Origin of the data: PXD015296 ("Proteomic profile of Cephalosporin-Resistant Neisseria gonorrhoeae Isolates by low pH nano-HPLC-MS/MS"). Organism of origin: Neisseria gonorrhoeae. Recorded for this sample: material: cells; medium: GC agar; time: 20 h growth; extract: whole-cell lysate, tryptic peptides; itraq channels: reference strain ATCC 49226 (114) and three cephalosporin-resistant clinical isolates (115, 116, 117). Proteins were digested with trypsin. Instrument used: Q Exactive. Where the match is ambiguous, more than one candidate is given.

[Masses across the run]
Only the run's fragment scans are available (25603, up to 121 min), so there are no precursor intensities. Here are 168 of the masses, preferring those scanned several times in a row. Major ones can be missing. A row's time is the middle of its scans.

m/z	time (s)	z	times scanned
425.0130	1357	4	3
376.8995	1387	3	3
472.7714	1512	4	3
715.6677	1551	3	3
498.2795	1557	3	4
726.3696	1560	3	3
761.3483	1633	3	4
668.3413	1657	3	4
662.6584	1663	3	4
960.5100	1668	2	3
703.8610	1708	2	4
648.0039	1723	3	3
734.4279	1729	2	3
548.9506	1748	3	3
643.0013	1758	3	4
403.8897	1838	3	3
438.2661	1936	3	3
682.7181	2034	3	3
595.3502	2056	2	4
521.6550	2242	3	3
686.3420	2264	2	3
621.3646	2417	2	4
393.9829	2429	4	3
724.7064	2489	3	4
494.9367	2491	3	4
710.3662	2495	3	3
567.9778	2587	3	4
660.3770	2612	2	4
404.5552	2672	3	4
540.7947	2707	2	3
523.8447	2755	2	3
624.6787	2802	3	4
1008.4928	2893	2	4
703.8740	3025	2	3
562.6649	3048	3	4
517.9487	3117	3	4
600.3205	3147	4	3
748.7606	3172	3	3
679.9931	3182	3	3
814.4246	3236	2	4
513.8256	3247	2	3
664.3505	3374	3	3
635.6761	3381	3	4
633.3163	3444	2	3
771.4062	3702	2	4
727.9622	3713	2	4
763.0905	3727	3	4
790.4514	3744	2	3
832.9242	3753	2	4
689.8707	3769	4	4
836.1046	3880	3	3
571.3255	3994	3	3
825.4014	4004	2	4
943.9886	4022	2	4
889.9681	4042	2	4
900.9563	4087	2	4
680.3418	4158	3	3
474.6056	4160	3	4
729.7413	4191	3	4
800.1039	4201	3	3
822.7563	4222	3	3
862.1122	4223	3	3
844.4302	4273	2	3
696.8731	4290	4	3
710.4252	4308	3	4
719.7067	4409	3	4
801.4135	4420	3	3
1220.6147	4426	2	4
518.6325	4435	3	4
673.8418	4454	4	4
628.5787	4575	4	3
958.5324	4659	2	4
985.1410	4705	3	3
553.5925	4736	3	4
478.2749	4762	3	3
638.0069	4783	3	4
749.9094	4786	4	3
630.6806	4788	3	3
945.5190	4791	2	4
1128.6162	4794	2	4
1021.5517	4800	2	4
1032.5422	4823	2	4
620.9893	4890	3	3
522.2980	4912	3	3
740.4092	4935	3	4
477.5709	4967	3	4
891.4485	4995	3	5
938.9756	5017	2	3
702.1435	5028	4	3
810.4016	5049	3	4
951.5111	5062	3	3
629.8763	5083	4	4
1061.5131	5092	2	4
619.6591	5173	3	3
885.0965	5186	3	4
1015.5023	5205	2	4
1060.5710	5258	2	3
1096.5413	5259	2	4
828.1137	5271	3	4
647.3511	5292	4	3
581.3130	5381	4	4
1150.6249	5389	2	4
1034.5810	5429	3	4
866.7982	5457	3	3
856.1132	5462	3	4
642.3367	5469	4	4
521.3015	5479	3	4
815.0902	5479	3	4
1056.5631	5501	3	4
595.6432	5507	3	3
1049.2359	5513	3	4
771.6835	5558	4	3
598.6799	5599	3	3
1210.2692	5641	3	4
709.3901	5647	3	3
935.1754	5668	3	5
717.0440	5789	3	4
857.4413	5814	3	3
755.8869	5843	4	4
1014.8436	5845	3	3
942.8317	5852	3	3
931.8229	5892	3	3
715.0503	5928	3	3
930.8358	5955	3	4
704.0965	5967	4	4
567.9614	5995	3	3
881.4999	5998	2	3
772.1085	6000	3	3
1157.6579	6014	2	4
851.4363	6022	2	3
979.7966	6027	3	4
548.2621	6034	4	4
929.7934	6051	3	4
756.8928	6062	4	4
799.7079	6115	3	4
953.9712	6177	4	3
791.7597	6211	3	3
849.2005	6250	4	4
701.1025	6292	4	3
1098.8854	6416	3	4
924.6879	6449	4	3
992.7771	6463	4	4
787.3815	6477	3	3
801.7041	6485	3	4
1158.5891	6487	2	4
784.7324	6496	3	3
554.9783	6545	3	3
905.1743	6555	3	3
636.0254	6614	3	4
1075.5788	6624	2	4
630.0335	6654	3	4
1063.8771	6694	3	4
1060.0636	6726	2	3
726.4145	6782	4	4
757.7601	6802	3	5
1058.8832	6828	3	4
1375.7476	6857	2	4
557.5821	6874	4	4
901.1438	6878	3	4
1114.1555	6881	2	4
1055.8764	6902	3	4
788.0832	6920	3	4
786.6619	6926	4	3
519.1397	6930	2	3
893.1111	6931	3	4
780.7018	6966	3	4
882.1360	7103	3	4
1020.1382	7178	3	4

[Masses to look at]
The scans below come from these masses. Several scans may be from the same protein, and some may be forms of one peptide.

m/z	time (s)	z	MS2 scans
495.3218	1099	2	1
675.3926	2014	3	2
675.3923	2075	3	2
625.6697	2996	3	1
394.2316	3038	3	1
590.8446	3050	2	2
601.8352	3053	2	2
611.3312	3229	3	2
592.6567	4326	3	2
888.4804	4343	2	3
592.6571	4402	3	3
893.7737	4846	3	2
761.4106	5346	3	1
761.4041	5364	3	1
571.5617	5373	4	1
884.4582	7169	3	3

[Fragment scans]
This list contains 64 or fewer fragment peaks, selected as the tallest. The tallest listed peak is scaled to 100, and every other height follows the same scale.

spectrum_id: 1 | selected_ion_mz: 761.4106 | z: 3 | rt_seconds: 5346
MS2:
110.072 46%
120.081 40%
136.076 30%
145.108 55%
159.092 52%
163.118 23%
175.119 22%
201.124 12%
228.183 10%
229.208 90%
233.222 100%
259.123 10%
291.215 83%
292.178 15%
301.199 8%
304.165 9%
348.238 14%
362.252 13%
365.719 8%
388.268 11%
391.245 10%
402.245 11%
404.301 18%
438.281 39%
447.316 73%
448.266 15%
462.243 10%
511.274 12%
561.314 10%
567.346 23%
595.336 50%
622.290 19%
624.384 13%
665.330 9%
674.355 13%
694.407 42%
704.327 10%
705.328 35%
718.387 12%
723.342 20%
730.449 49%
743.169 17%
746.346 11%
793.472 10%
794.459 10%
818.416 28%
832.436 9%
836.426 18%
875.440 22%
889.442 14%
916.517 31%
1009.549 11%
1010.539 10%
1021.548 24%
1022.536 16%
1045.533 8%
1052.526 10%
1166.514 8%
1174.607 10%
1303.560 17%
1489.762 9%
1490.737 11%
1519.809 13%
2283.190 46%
Fragment assignments:
120.081	imm. F
145.108	cleaved tag
159.092	imm. W
175.119	y1
292.178	b1
304.165	int. VGF
365.719	y5^2+
391.245	b2
447.316	y2
448.266	b3
595.336	b4
694.407	b5
793.472	b6
916.517	y6
1009.549	b8
1045.533	b16-H2O^2+
1174.607	y8
1489.762	y11
First choice: (+144.10)-FVGFVVTDVEEWPADK(+144.10)R 99%
Probable co-eluting peptide: (+144.10)-NAYETLWQLPGNEGYLK(+144.10), charge 3, m/z 762.06; its peaks: y1 291.215, y2 404.301, y4 624.384, b5 723.342, b6 836.426, y8 1021.548

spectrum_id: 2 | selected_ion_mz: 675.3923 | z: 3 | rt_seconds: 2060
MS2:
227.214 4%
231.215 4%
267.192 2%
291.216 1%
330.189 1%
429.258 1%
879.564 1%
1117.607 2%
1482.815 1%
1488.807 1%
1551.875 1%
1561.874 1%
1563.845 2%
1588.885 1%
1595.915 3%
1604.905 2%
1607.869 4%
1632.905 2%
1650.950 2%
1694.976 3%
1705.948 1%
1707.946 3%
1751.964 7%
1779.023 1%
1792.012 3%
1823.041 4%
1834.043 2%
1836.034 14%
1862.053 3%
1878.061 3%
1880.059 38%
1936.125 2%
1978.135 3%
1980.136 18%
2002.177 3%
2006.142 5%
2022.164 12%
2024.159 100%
Fragment assignments:
291.216	y1
1488.807	y10-NH3
1792.012	y13-NH3
2024.159	prec
First choice: (+144.10)-AVFGEELK(+144.10)LHLDAK(+144.10) + a sodium ion in place of a proton (+21.982 Da) (site open) 40%; alternatively (+144.10)-GGIPRLTGMGVQTALPAAGL 10%; alternatively other 50%
More than one peptide fits the precursor and some of the fragments.

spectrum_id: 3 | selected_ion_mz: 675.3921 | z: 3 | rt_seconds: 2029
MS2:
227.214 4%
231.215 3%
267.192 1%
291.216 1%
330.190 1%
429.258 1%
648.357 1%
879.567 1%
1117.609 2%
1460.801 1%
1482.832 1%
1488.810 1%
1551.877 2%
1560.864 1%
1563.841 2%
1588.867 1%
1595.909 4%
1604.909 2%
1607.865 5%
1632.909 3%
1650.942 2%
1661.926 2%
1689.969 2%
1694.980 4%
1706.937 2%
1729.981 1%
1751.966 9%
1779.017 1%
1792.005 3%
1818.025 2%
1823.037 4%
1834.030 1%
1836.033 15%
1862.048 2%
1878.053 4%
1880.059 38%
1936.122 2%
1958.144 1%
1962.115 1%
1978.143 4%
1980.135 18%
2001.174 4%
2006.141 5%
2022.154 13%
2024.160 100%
Fragment assignments:
291.216	y1
648.357	b5
1488.810	y10-NH3
1792.005	y13-NH3
2024.160	prec
First choice: (+144.10)-AVFGEELK(+144.10)LHLDAK(+144.10) with a sodium ion in place of a proton (+21.982 Da) (unlocalised) 25%; alternatively (+144.10)-HVVGLNDALSAARREK(+144.10) 20%; alternatively other 55%
More than one peptide fits the precursor and some of the fragments.

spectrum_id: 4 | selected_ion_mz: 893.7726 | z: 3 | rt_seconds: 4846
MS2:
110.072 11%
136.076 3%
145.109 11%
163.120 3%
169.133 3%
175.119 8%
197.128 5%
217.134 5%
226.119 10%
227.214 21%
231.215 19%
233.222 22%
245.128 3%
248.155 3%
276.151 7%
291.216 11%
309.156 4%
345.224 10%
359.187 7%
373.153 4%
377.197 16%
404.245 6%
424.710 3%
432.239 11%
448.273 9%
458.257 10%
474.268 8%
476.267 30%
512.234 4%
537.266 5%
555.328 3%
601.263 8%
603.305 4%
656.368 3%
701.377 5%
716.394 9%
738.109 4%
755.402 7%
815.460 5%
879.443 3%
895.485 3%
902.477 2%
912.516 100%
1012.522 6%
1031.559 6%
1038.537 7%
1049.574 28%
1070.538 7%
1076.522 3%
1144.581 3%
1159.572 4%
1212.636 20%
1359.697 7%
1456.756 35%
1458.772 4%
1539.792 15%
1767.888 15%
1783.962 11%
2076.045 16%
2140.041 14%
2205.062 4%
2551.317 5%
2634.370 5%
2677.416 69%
Fragment assignments:
110.072	imm. H
136.076	imm. Y
145.109	cleaved tag
169.133	int. VP-CO
175.119	y1
197.128	int. VP
217.134	int. PF-CO
226.119	int. PQ
245.128	int. PF
248.155	a1
276.151	b1
345.224	y3
359.187	b2-H2O
373.153	int. PQM(+15.99)
377.197	b2
448.273	a3
458.257	b3-H2O
474.268	y4
476.267	b3
601.263	int. PQM(+15.99)LD
603.305	y5
701.377	b5
716.394	y6
815.460	y7
895.485	y8-NH3
912.516	y8
1012.522	b8-CH4SO
1031.559	y9-H2O
1049.574	y9
1076.522	b8
1212.636	y10
1359.697	y11
1456.756	y12
1539.792	y13-CH4SO
2140.041	y18-CH4SO
First choice: (+144.10)-MTVPQM(+15.99)LDM(+15.99)PFYHPVIEEGLR 99%

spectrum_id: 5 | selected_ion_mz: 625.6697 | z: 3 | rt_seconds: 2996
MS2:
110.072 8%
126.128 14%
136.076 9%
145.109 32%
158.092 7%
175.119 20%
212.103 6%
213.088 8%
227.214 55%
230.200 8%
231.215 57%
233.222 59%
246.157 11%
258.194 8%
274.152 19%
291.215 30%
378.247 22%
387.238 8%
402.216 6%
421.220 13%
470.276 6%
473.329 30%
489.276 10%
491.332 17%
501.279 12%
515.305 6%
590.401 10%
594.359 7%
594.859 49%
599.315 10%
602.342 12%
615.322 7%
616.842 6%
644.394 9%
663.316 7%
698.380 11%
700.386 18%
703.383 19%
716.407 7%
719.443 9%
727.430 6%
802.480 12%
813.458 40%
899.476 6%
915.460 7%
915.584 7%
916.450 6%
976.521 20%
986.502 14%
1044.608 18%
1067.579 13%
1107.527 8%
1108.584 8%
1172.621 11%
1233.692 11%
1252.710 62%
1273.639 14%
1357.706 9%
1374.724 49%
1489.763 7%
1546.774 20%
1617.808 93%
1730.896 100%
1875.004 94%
Fragment assignments:
136.076	imm. Y
145.109	cleaved tag
158.092	y1-NH3
175.119	y1
230.200	a1
258.194	b1
489.276	y5
501.279	b4
615.322	b5
716.407	y7
813.458	y8
899.476	b8
976.521	y9
1172.621	y11-NH3
1273.639	b11
1357.706	y13-NH3
1374.724	y13
1489.763	y14
1546.774	y15
1617.808	y16
1875.004	prec
First choice: (+144.10)-IAGDNAGRYPNIGSGLR 99%

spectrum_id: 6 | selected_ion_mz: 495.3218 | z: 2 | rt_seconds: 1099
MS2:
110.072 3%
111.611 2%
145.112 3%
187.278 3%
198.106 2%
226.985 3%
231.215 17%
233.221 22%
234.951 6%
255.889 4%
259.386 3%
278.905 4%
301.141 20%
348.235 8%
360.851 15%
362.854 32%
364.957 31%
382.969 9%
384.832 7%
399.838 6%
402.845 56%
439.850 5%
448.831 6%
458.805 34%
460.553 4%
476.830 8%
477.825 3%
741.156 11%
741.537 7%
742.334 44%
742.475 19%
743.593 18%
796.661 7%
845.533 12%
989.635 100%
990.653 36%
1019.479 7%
Fragment assignments: no assignments
First choice: unknown

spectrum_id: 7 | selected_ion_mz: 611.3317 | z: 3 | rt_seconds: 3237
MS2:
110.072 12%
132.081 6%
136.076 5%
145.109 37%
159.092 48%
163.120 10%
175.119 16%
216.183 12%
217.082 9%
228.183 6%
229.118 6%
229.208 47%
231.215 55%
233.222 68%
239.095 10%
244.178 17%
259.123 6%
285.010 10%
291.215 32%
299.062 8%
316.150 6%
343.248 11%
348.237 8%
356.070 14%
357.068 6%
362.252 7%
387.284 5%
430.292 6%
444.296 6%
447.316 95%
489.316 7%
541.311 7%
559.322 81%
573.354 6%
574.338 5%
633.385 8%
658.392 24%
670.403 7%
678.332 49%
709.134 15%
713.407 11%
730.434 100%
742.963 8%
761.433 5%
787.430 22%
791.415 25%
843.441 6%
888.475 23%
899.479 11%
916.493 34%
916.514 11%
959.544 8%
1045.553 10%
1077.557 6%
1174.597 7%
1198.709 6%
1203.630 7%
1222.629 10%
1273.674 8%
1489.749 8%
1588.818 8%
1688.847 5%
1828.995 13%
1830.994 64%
Relative to scan 1, the neutral mass is about 450.24 Da lighter. The peaks in common include that scan's y1, y2, y6, y8 and y11. Moved by the same mass: scan 1's b5 to 244.178 (b1 here), b8 to 559.322 (b4 here).
Fragment assignments:
145.109	cleaved tag
159.092	imm. W
175.119	y1
216.183	a1
217.082	int. TD
229.118	int. VE
244.178	b1
316.150	int. VTD
343.248	b2
430.292	y2-NH3
444.296	b3
447.316	y2
541.311	b4-H2O
559.322	b4
633.385	y4
658.392	b5
713.407	y5-NH3
730.434	y5
787.430	b6
899.479	y6-NH3
916.493	prec^2+
916.514	y6
1045.553	y7
1174.597	y8
1273.674	y9
1489.749	y11
1588.818	y12
First choice: (+144.10)-VVTDVEEWPADK(+144.10)R 99%

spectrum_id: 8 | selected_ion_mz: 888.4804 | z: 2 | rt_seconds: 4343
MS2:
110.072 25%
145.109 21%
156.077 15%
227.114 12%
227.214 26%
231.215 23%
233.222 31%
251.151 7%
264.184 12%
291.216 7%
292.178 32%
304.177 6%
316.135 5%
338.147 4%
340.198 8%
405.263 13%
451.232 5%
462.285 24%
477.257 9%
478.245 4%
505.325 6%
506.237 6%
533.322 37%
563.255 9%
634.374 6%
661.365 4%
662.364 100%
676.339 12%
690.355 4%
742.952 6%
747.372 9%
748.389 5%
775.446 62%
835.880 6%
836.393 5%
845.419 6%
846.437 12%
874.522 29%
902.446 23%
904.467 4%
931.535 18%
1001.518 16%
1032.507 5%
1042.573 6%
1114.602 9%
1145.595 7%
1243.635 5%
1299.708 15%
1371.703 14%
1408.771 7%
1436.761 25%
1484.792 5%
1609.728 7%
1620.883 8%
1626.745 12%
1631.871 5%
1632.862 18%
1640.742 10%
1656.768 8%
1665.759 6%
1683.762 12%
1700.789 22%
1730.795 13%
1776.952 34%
Fragment assignments:
110.072	imm. H
145.109	cleaved tag
156.077	y1
227.114	y2
251.151	int. HL
264.184	a1
292.178	b1
338.147	int. AEH
340.198	y3
405.263	b2
451.232	int. AEHL
462.285	b3
477.257	y4
505.325	a4
506.237	int. PAAEH
533.322	b4
662.364	b5
775.446	b6
874.522	b7
902.446	y9
931.535	b8
1001.518	y10
1114.602	y11
1243.635	y12
1299.708	b12
1371.703	y14
1408.771	a13
1436.761	b13
1484.792	y15
1620.883	b15
First choice: (+144.10)-FIGAEIVGPAAEHLAH 99%

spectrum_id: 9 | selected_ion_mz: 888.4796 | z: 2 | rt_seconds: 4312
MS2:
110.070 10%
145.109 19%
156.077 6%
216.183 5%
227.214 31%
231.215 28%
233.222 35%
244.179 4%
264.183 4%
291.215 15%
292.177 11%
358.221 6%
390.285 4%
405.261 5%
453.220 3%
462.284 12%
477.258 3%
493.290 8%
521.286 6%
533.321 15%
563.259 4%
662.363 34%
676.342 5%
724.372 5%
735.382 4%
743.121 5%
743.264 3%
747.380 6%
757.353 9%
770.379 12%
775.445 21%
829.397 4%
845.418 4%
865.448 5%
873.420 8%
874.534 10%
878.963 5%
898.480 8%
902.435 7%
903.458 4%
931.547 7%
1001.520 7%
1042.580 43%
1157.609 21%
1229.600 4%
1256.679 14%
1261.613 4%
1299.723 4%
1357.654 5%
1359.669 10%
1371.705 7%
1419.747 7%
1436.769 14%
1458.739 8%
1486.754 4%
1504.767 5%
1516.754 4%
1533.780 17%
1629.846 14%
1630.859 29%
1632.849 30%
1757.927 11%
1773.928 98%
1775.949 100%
Same precursor as scan 8. Recurring here: scan 8's b6, b8, b12, b13, y1, y4, y10 and y14.
Fragment assignments:
110.070	imm. H
145.109	cleaved tag
156.077	y1
264.183	a1
292.177	b1
405.261	b2
462.284	b3
477.258	y4
533.321	b4
662.363	b5
775.445	b6
845.418	y8
931.547	b8
1001.520	y10
1299.723	b12
1371.705	y14
1436.769	b13
1775.949	prec
First choice: (+144.10)-FIGAEIVGPAAEHLAH 99%

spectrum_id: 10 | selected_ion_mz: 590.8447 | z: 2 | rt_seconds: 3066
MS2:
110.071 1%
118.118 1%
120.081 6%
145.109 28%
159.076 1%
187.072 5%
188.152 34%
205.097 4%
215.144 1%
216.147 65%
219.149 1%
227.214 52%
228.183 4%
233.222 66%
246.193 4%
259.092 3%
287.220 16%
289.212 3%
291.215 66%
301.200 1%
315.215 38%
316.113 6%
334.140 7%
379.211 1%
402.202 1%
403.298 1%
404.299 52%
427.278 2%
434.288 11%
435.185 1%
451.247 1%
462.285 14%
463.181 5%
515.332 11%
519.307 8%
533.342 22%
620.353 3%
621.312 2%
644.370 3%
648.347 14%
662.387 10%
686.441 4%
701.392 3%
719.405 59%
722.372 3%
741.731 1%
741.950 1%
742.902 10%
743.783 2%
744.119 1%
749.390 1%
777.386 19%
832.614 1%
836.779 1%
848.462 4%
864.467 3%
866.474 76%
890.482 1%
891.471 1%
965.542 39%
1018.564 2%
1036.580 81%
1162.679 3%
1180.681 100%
Fragment assignments:
120.081	imm. F
145.109	cleaved tag
159.076	int. GE-CO
187.072	int. GE
188.152	a1
205.097	int. FG
216.147	b1
259.092	int. EE
287.220	a2
291.215	y1
315.215	b2
316.113	int. GEE
334.140	int. FGE
404.299	y2
434.288	a3
462.285	b3
463.181	int. FGEE
515.332	y3-H2O
519.307	b4
533.342	y3
620.353	a5
644.370	y4-H2O
648.347	b5
662.387	y4
701.392	y5-H2O
719.405	y5
777.386	b6
848.462	y6-H2O
866.474	y6
890.482	b7
965.542	y7
1180.681	prec
First choice: (+144.10)-AVFGEELK(+144.10) 99%

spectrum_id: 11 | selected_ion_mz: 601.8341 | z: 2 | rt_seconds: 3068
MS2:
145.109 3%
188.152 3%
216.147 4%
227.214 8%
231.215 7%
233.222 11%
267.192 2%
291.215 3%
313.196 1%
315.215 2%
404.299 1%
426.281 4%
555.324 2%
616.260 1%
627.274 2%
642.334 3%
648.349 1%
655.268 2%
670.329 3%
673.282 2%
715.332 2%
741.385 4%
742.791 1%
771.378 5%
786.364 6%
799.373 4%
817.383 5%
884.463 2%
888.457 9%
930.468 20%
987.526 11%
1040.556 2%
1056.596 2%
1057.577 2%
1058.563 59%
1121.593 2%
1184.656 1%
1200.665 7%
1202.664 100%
Fragment assignments:
145.109	cleaved tag
188.152	a1
216.147	b1
291.215	y1
315.215	b2
404.299	y2
642.334	a5
670.329	b5
741.385	y5
771.378	a6
799.373	b6
888.457	y6
987.526	y7
1202.664	prec
First choice: (+144.10)-AVFGEELK(+144.10) plus a sodium ion in place of a proton (+21.982 Da), site not determined 40%; alternatively other 60%

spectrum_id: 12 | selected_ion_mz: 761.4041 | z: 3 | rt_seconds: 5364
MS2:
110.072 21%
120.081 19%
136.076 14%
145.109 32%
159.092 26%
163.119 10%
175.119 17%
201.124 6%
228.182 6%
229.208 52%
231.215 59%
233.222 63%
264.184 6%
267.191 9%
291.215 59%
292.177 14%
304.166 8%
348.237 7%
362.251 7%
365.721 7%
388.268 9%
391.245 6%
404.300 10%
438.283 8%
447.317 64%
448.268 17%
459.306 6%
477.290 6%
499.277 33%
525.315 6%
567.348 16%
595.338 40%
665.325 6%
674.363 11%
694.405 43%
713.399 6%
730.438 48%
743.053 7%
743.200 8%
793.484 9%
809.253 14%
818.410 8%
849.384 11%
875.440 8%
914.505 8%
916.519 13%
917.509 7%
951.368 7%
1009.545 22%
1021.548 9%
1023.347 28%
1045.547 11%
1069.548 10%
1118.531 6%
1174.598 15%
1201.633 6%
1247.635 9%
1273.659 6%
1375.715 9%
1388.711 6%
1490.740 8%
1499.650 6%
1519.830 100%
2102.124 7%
Same precursor as scan 1 and at about the same time. Recurring here: that scan's b5, b6, b8, y1, y2, y5^2+, y6 and y8.
Fragment assignments:
120.081	imm. F
145.109	cleaved tag
159.092	imm. W
175.119	y1
264.184	a1
292.177	b1
304.166	int. VGF
365.721	y5^2+
391.245	b2
447.317	y2
448.268	b3
595.338	b4
694.405	b5
713.399	y5-NH3
730.438	y5
793.484	b6
916.519	y6
1009.545	b8
1045.547	y7
1174.598	y8
1273.659	y9
1388.711	y10
First choice: (+144.10)-FVGFVVTDVEEWPADK(+144.10)R 99%

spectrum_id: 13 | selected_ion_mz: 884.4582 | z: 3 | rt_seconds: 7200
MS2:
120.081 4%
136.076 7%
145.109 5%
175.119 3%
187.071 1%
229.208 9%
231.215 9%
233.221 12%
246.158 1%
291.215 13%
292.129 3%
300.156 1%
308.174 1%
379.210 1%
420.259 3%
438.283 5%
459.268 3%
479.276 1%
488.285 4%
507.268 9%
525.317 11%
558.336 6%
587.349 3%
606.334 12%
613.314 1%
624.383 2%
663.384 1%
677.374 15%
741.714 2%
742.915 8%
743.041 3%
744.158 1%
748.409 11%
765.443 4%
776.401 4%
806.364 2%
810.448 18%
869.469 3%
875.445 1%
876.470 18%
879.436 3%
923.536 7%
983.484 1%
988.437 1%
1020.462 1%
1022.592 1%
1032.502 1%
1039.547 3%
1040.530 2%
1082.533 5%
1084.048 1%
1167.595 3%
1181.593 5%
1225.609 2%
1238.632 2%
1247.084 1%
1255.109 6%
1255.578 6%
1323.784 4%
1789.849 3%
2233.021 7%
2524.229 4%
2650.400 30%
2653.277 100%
Fragment assignments:
120.081	imm. F
136.076	imm. Y
145.109	cleaved tag
291.215	y1
300.156	int. IGE
308.174	b1
379.210	b2
438.283	y2
479.276	a3
507.268	b3
525.317	y3
606.334	b4
624.383	y4
677.374	b5
748.409	b6
810.448	y6
876.470	b7
879.436	y14-H2O^2+
923.536	y7
1022.592	y8
1039.547	b8
1167.595	b9
1238.632	b10
First choice: (+144.10)-YAQVAAQYQADEFVIGEVSFK(+144.10) 99%

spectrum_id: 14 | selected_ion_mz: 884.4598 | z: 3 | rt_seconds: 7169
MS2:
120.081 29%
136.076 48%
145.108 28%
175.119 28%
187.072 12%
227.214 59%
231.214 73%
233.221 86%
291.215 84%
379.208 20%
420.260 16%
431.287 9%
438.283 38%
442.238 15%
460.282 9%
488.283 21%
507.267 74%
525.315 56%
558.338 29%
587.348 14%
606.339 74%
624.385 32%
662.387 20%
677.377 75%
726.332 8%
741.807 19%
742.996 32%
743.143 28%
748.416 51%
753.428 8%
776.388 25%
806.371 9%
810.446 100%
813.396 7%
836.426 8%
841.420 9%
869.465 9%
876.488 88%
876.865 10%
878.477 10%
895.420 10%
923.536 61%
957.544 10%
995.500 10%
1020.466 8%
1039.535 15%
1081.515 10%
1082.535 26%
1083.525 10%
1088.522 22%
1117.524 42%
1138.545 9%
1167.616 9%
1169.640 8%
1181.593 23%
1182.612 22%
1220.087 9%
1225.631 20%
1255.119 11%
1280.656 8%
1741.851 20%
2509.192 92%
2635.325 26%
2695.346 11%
The same precursor as scan 13. Shared peaks include scan 13's b6, b8, y1, y2, y3, y4, y6 and y7.
Fragment assignments:
120.081	imm. F
136.076	imm. Y
145.108	cleaved tag
187.072	int. AD
291.215	y1
379.208	b2
438.283	y2
507.267	b3
525.315	y3
606.339	b4
624.385	y4
677.377	b5
748.416	b6
753.428	y5
810.446	y6
923.536	y7
1039.535	b8
First choice: (+144.10)-YAQVAAQYQADEFVIGEVSFK(+144.10) 99%

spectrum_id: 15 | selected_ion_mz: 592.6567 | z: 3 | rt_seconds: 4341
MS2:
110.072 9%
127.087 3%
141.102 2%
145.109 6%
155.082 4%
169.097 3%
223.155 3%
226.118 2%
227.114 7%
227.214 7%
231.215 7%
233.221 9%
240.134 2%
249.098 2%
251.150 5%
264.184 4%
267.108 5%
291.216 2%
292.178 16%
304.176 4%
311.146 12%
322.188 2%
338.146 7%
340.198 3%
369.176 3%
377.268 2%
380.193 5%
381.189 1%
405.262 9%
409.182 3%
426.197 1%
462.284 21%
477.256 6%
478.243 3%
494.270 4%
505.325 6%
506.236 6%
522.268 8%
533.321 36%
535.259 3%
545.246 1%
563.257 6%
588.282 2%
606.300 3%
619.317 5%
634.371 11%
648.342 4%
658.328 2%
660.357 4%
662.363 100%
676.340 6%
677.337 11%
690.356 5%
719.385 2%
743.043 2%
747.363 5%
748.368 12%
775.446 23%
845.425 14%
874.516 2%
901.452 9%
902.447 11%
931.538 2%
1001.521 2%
Same neutral mass as scan 8, in a different charge state and at about the same time. Recurring here: scan 8's b6, b7, b8, y2, y3, y4, y9 and y10.
Fragment assignments:
110.072	imm. H
127.087	int. GP-CO
141.102	int. PA-CO
145.109	cleaved tag
155.082	int. GP
169.097	int. PA
223.155	int. HL-CO
226.118	int. GPA
227.114	y2
240.134	int. PAA
249.098	int. EH-H2O
251.150	int. HL
264.184	a1
267.108	int. EH
292.178	b1
322.188	y3-H2O
338.146	int. AEH
340.198	y3
369.176	int. PAAE
377.268	a2
380.193	int. EHL
405.262	b2
409.182	int. AAEH
462.284	b3
477.256	y4
505.325	a4
506.236	int. PAAEH
533.321	b4
606.300	y5
619.317	int. PAAEHL
634.371	a5
662.363	b5
677.337	y6
748.368	y7
775.446	b6
845.425	y8
874.516	b7
902.447	y9
931.538	b8
1001.521	y10
First choice: (+144.10)-FIGAEIVGPAAEHLAH 99%

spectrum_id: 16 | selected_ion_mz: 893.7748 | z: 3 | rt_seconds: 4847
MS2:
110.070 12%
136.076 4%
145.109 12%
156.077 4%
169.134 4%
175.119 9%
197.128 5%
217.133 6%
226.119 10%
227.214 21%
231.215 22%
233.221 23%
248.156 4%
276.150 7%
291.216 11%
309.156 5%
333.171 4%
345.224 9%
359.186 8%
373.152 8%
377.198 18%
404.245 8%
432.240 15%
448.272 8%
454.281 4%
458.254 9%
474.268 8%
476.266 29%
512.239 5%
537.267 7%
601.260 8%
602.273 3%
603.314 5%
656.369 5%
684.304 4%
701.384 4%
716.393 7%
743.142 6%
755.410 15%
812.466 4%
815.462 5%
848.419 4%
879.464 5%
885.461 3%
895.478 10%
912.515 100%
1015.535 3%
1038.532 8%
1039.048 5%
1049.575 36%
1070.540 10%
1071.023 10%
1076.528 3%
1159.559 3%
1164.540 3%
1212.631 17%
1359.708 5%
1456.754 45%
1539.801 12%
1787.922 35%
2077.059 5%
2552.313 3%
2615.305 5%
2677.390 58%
Same precursor as scan 4 and at about the same time. Shared peaks include scan 4's y5, y6, y7, y8, y9, y10, y11 and y12.
Fragment assignments:
110.070	imm. H
136.076	imm. Y
145.109	cleaved tag
169.134	int. VP-CO
175.119	y1
197.128	int. VP
226.119	int. PQ
248.156	a1
276.150	b1
345.224	y3
359.186	b2-H2O
373.152	int. PQM(+15.99)
377.198	b2
448.272	a3
458.254	b3-H2O
474.268	y4
476.266	b3
603.314	y5
701.384	b5
716.393	y6
815.462	y7
848.419	b6
912.515	y8
1049.575	y9
1076.528	b8
1159.559	b9-CH4SO
1212.631	y10
1359.708	y11
1456.754	y12
1539.801	y13-CH4SO
First choice: (+144.10)-MTVPQM(+15.99)LDM(+15.99)PFYHPVIEEGLR 99%

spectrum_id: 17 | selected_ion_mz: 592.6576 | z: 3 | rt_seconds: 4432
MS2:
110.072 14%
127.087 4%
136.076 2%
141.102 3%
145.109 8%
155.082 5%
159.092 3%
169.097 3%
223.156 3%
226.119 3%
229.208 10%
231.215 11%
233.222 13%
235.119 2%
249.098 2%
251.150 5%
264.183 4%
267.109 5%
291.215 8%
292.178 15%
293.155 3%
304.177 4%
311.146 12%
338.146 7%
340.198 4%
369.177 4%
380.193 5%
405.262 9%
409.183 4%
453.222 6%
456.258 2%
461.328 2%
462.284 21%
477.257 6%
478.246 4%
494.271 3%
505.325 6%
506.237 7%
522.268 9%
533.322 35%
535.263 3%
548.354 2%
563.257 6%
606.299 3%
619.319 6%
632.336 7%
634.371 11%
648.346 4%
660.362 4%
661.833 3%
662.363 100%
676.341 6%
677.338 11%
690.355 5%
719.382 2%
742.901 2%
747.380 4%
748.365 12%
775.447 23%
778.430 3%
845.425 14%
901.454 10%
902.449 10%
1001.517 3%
The same precursor as scan 15, but 2 min later. The peaks in common include scan 15's b6, y3, y4, y5, y6, y8, y9 and y10.
Fragment assignments:
110.072	imm. H
127.087	int. GP-CO
141.102	int. PA-CO
145.109	cleaved tag
155.082	int. GP
169.097	int. PA
223.156	int. HL-CO
226.119	int. GPA
249.098	int. EH-H2O
251.150	int. HL
264.183	a1
267.109	int. EH
292.178	b1
338.146	int. AEH
340.198	y3
369.177	int. PAAE
380.193	int. EHL
405.262	b2
409.183	int. AAEH
462.284	b3
477.257	y4
505.325	a4
506.237	int. PAAEH
533.322	b4
606.299	y5
619.319	int. PAAEHL
634.371	a5
662.363	b5
677.338	y6
742.901	y15^2+
775.447	b6
845.425	y8
902.449	y9
1001.517	y10
First choice: (+144.10)-FIGAEIVGPAAEHLAH 99%

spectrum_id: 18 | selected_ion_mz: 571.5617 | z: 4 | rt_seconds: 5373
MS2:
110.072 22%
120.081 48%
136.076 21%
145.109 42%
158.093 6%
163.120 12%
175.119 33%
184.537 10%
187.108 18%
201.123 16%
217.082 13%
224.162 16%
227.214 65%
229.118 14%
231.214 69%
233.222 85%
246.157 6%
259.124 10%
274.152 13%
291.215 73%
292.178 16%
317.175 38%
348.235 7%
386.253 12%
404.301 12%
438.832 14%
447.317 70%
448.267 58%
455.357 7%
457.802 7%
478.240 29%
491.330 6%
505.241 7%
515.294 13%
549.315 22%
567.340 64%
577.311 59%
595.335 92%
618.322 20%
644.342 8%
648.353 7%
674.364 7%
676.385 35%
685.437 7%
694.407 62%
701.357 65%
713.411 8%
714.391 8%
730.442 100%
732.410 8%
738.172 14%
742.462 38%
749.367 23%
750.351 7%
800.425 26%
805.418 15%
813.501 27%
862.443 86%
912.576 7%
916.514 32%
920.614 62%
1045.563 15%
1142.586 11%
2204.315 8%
Fragment assignments:
120.081	imm. F
145.109	cleaved tag
158.093	y1-NH3
175.119	y1
224.162	y2^2+
292.178	b1
447.317	y2
448.267	b3
567.340	a4
595.335	b4
694.407	b5
713.411	y5-NH3
730.442	y5
916.514	y6
1045.563	y7
First choice: (+144.10)-FVGFVVTDVEEWPADK(+144.10)R picked at isotope +1 90%

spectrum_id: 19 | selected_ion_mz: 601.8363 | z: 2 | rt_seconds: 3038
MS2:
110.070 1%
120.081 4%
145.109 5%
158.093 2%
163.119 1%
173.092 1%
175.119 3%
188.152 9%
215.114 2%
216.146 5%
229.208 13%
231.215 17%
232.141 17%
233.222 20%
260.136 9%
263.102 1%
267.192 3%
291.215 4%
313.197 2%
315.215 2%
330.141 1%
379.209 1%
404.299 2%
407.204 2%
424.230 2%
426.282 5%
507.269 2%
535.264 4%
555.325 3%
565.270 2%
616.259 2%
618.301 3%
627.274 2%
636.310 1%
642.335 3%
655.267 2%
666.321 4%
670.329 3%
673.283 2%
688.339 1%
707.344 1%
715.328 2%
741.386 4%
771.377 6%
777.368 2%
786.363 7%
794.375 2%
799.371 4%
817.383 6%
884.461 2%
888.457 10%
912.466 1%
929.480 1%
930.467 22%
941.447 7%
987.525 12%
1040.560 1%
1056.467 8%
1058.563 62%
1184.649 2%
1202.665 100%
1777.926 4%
Fragment assignments:
120.081	imm. F
145.109	cleaved tag
188.152	a1
216.146	b1
291.215	y1
315.215	b2
404.299	y2
642.335	a5
670.329	b5
741.386	y5
771.377	a6
799.371	b6
888.457	y6
987.525	y7
1202.665	prec
First choice: (+144.10)-AVFGEELK(+144.10), carrying a sodium ion in place of a proton (+21.982 Da) at an undetermined site 40%; alternatively other 60%

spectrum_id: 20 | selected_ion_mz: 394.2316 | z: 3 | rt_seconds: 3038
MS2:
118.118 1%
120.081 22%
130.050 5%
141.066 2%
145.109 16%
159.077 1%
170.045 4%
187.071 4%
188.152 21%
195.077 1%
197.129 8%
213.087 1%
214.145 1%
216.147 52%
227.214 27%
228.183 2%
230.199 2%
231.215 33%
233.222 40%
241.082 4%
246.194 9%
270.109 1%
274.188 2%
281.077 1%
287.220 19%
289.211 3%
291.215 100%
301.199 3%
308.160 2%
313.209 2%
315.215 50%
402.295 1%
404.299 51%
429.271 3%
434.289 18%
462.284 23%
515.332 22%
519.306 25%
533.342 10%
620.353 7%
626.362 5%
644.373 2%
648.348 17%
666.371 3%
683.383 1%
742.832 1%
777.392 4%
Same neutral mass as scan 10, in a different charge state and at about the same time. The peaks in common include that scan's b2, b3, b4, b5, b6, y1, y2 and y3.
Fragment assignments:
120.081	imm. F
145.109	cleaved tag
159.077	int. GE-CO
187.071	int. GE
188.152	a1
216.147	b1
274.188	y1-NH3
287.220	a2
291.215	y1
315.215	b2
404.299	y2
434.289	a3
462.284	b3
515.332	y3-H2O
519.306	b4
533.342	y3
620.353	a5
644.373	y4-H2O
648.348	b5
777.392	b6
First choice: (+144.10)-AVFGEELK(+144.10) 99%

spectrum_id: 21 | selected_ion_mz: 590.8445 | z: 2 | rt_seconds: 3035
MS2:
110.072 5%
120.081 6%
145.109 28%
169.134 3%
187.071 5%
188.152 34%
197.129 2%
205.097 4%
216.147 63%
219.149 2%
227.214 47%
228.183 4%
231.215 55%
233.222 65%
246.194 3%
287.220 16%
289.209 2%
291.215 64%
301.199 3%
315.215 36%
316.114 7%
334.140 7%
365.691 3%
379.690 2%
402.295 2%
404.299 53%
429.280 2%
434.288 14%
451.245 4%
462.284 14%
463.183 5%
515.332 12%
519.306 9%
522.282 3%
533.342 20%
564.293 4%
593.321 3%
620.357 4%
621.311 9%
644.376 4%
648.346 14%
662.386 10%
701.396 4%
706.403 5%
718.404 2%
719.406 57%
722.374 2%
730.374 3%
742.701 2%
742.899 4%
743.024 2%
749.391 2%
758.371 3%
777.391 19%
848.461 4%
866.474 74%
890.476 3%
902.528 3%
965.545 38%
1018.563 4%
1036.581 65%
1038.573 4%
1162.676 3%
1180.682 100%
The same precursor as scan 10. Recurring here: that scan's b7, y1, y2, y3, y4, y5, y6 and y7.
Fragment assignments:
120.081	imm. F
145.109	cleaved tag
187.071	int. GE
188.152	a1
205.097	int. FG
216.147	b1
287.220	a2
291.215	y1
315.215	b2
316.114	int. GEE
334.140	int. FGE
404.299	y2
434.288	a3
462.284	b3
463.183	int. FGEE
515.332	y3-H2O
519.306	b4
533.342	y3
620.357	a5
644.376	y4-H2O
648.346	b5
662.386	y4
701.396	y5-H2O
719.406	y5
749.391	a6
777.391	b6
848.461	y6-H2O
866.474	y6
890.476	b7
965.545	y7
1180.682	prec
First choice: (+144.10)-AVFGEELK(+144.10) 99%

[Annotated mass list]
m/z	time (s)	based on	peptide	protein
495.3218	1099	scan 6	unknown	-
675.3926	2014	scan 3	(+144.10)-AVFGEELK(+144.10)LHLDAK(+144.10), carrying a sodium ion in place of a proton (+21.982 Da) at an undetermined site (only a guess)	pdhD, if the peptide is right
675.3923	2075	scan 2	(+144.10)-AVFGEELK(+144.10)LHLDAK(+144.10) with a sodium ion in place of a proton (+21.982 Da) (unlocalised) (only a guess)	pdhD, if the peptide is right
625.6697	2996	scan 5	(+144.10)-IAGDNAGRYPNIGSGLR	pdhD
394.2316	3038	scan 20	(+144.10)-AVFGEELK(+144.10)	pdhD
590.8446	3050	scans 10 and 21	(+144.10)-AVFGEELK(+144.10)	pdhD
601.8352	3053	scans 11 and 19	(+144.10)-AVFGEELK(+144.10) with a sodium ion in place of a proton (+21.982 Da) (unlocalised) (only a guess)	pdhD, if the peptide is right
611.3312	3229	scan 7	(+144.10)-VVTDVEEWPADK(+144.10)R	pdhD
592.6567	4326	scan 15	(+144.10)-FIGAEIVGPAAEHLAH	pdhD
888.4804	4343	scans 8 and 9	(+144.10)-FIGAEIVGPAAEHLAH	pdhD
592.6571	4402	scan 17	(+144.10)-FIGAEIVGPAAEHLAH	pdhD
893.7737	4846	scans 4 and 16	(+144.10)-MTVPQM(+15.99)LDM(+15.99)PFYHPVIEEGLR	pdhD
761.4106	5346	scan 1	(+144.10)-FVGFVVTDVEEWPADK(+144.10)R	pdhD
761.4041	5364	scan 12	(+144.10)-FVGFVVTDVEEWPADK(+144.10)R	pdhD
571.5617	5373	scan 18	(+144.10)-FVGFVVTDVEEWPADK(+144.10)R picked at isotope +1	pdhD
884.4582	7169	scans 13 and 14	(+144.10)-YAQVAAQYQADEFVIGEVSFK(+144.10)	pdhD

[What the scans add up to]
- Scans 1, 4, 5, 7, 8, 9, 10, 12, 13, 14, 15, 16, 17, 18, 20 and 21: 7 peptides of Dihydrolipoamide dehydrogenase (pdhD, A0A1D3F9T1). These scans cover residues 119-135, 244-251, 350-366, 386-406, 432-447 and 457-477 of its 489 residues. Scans 2, 3, 11 and 19 may belong here too.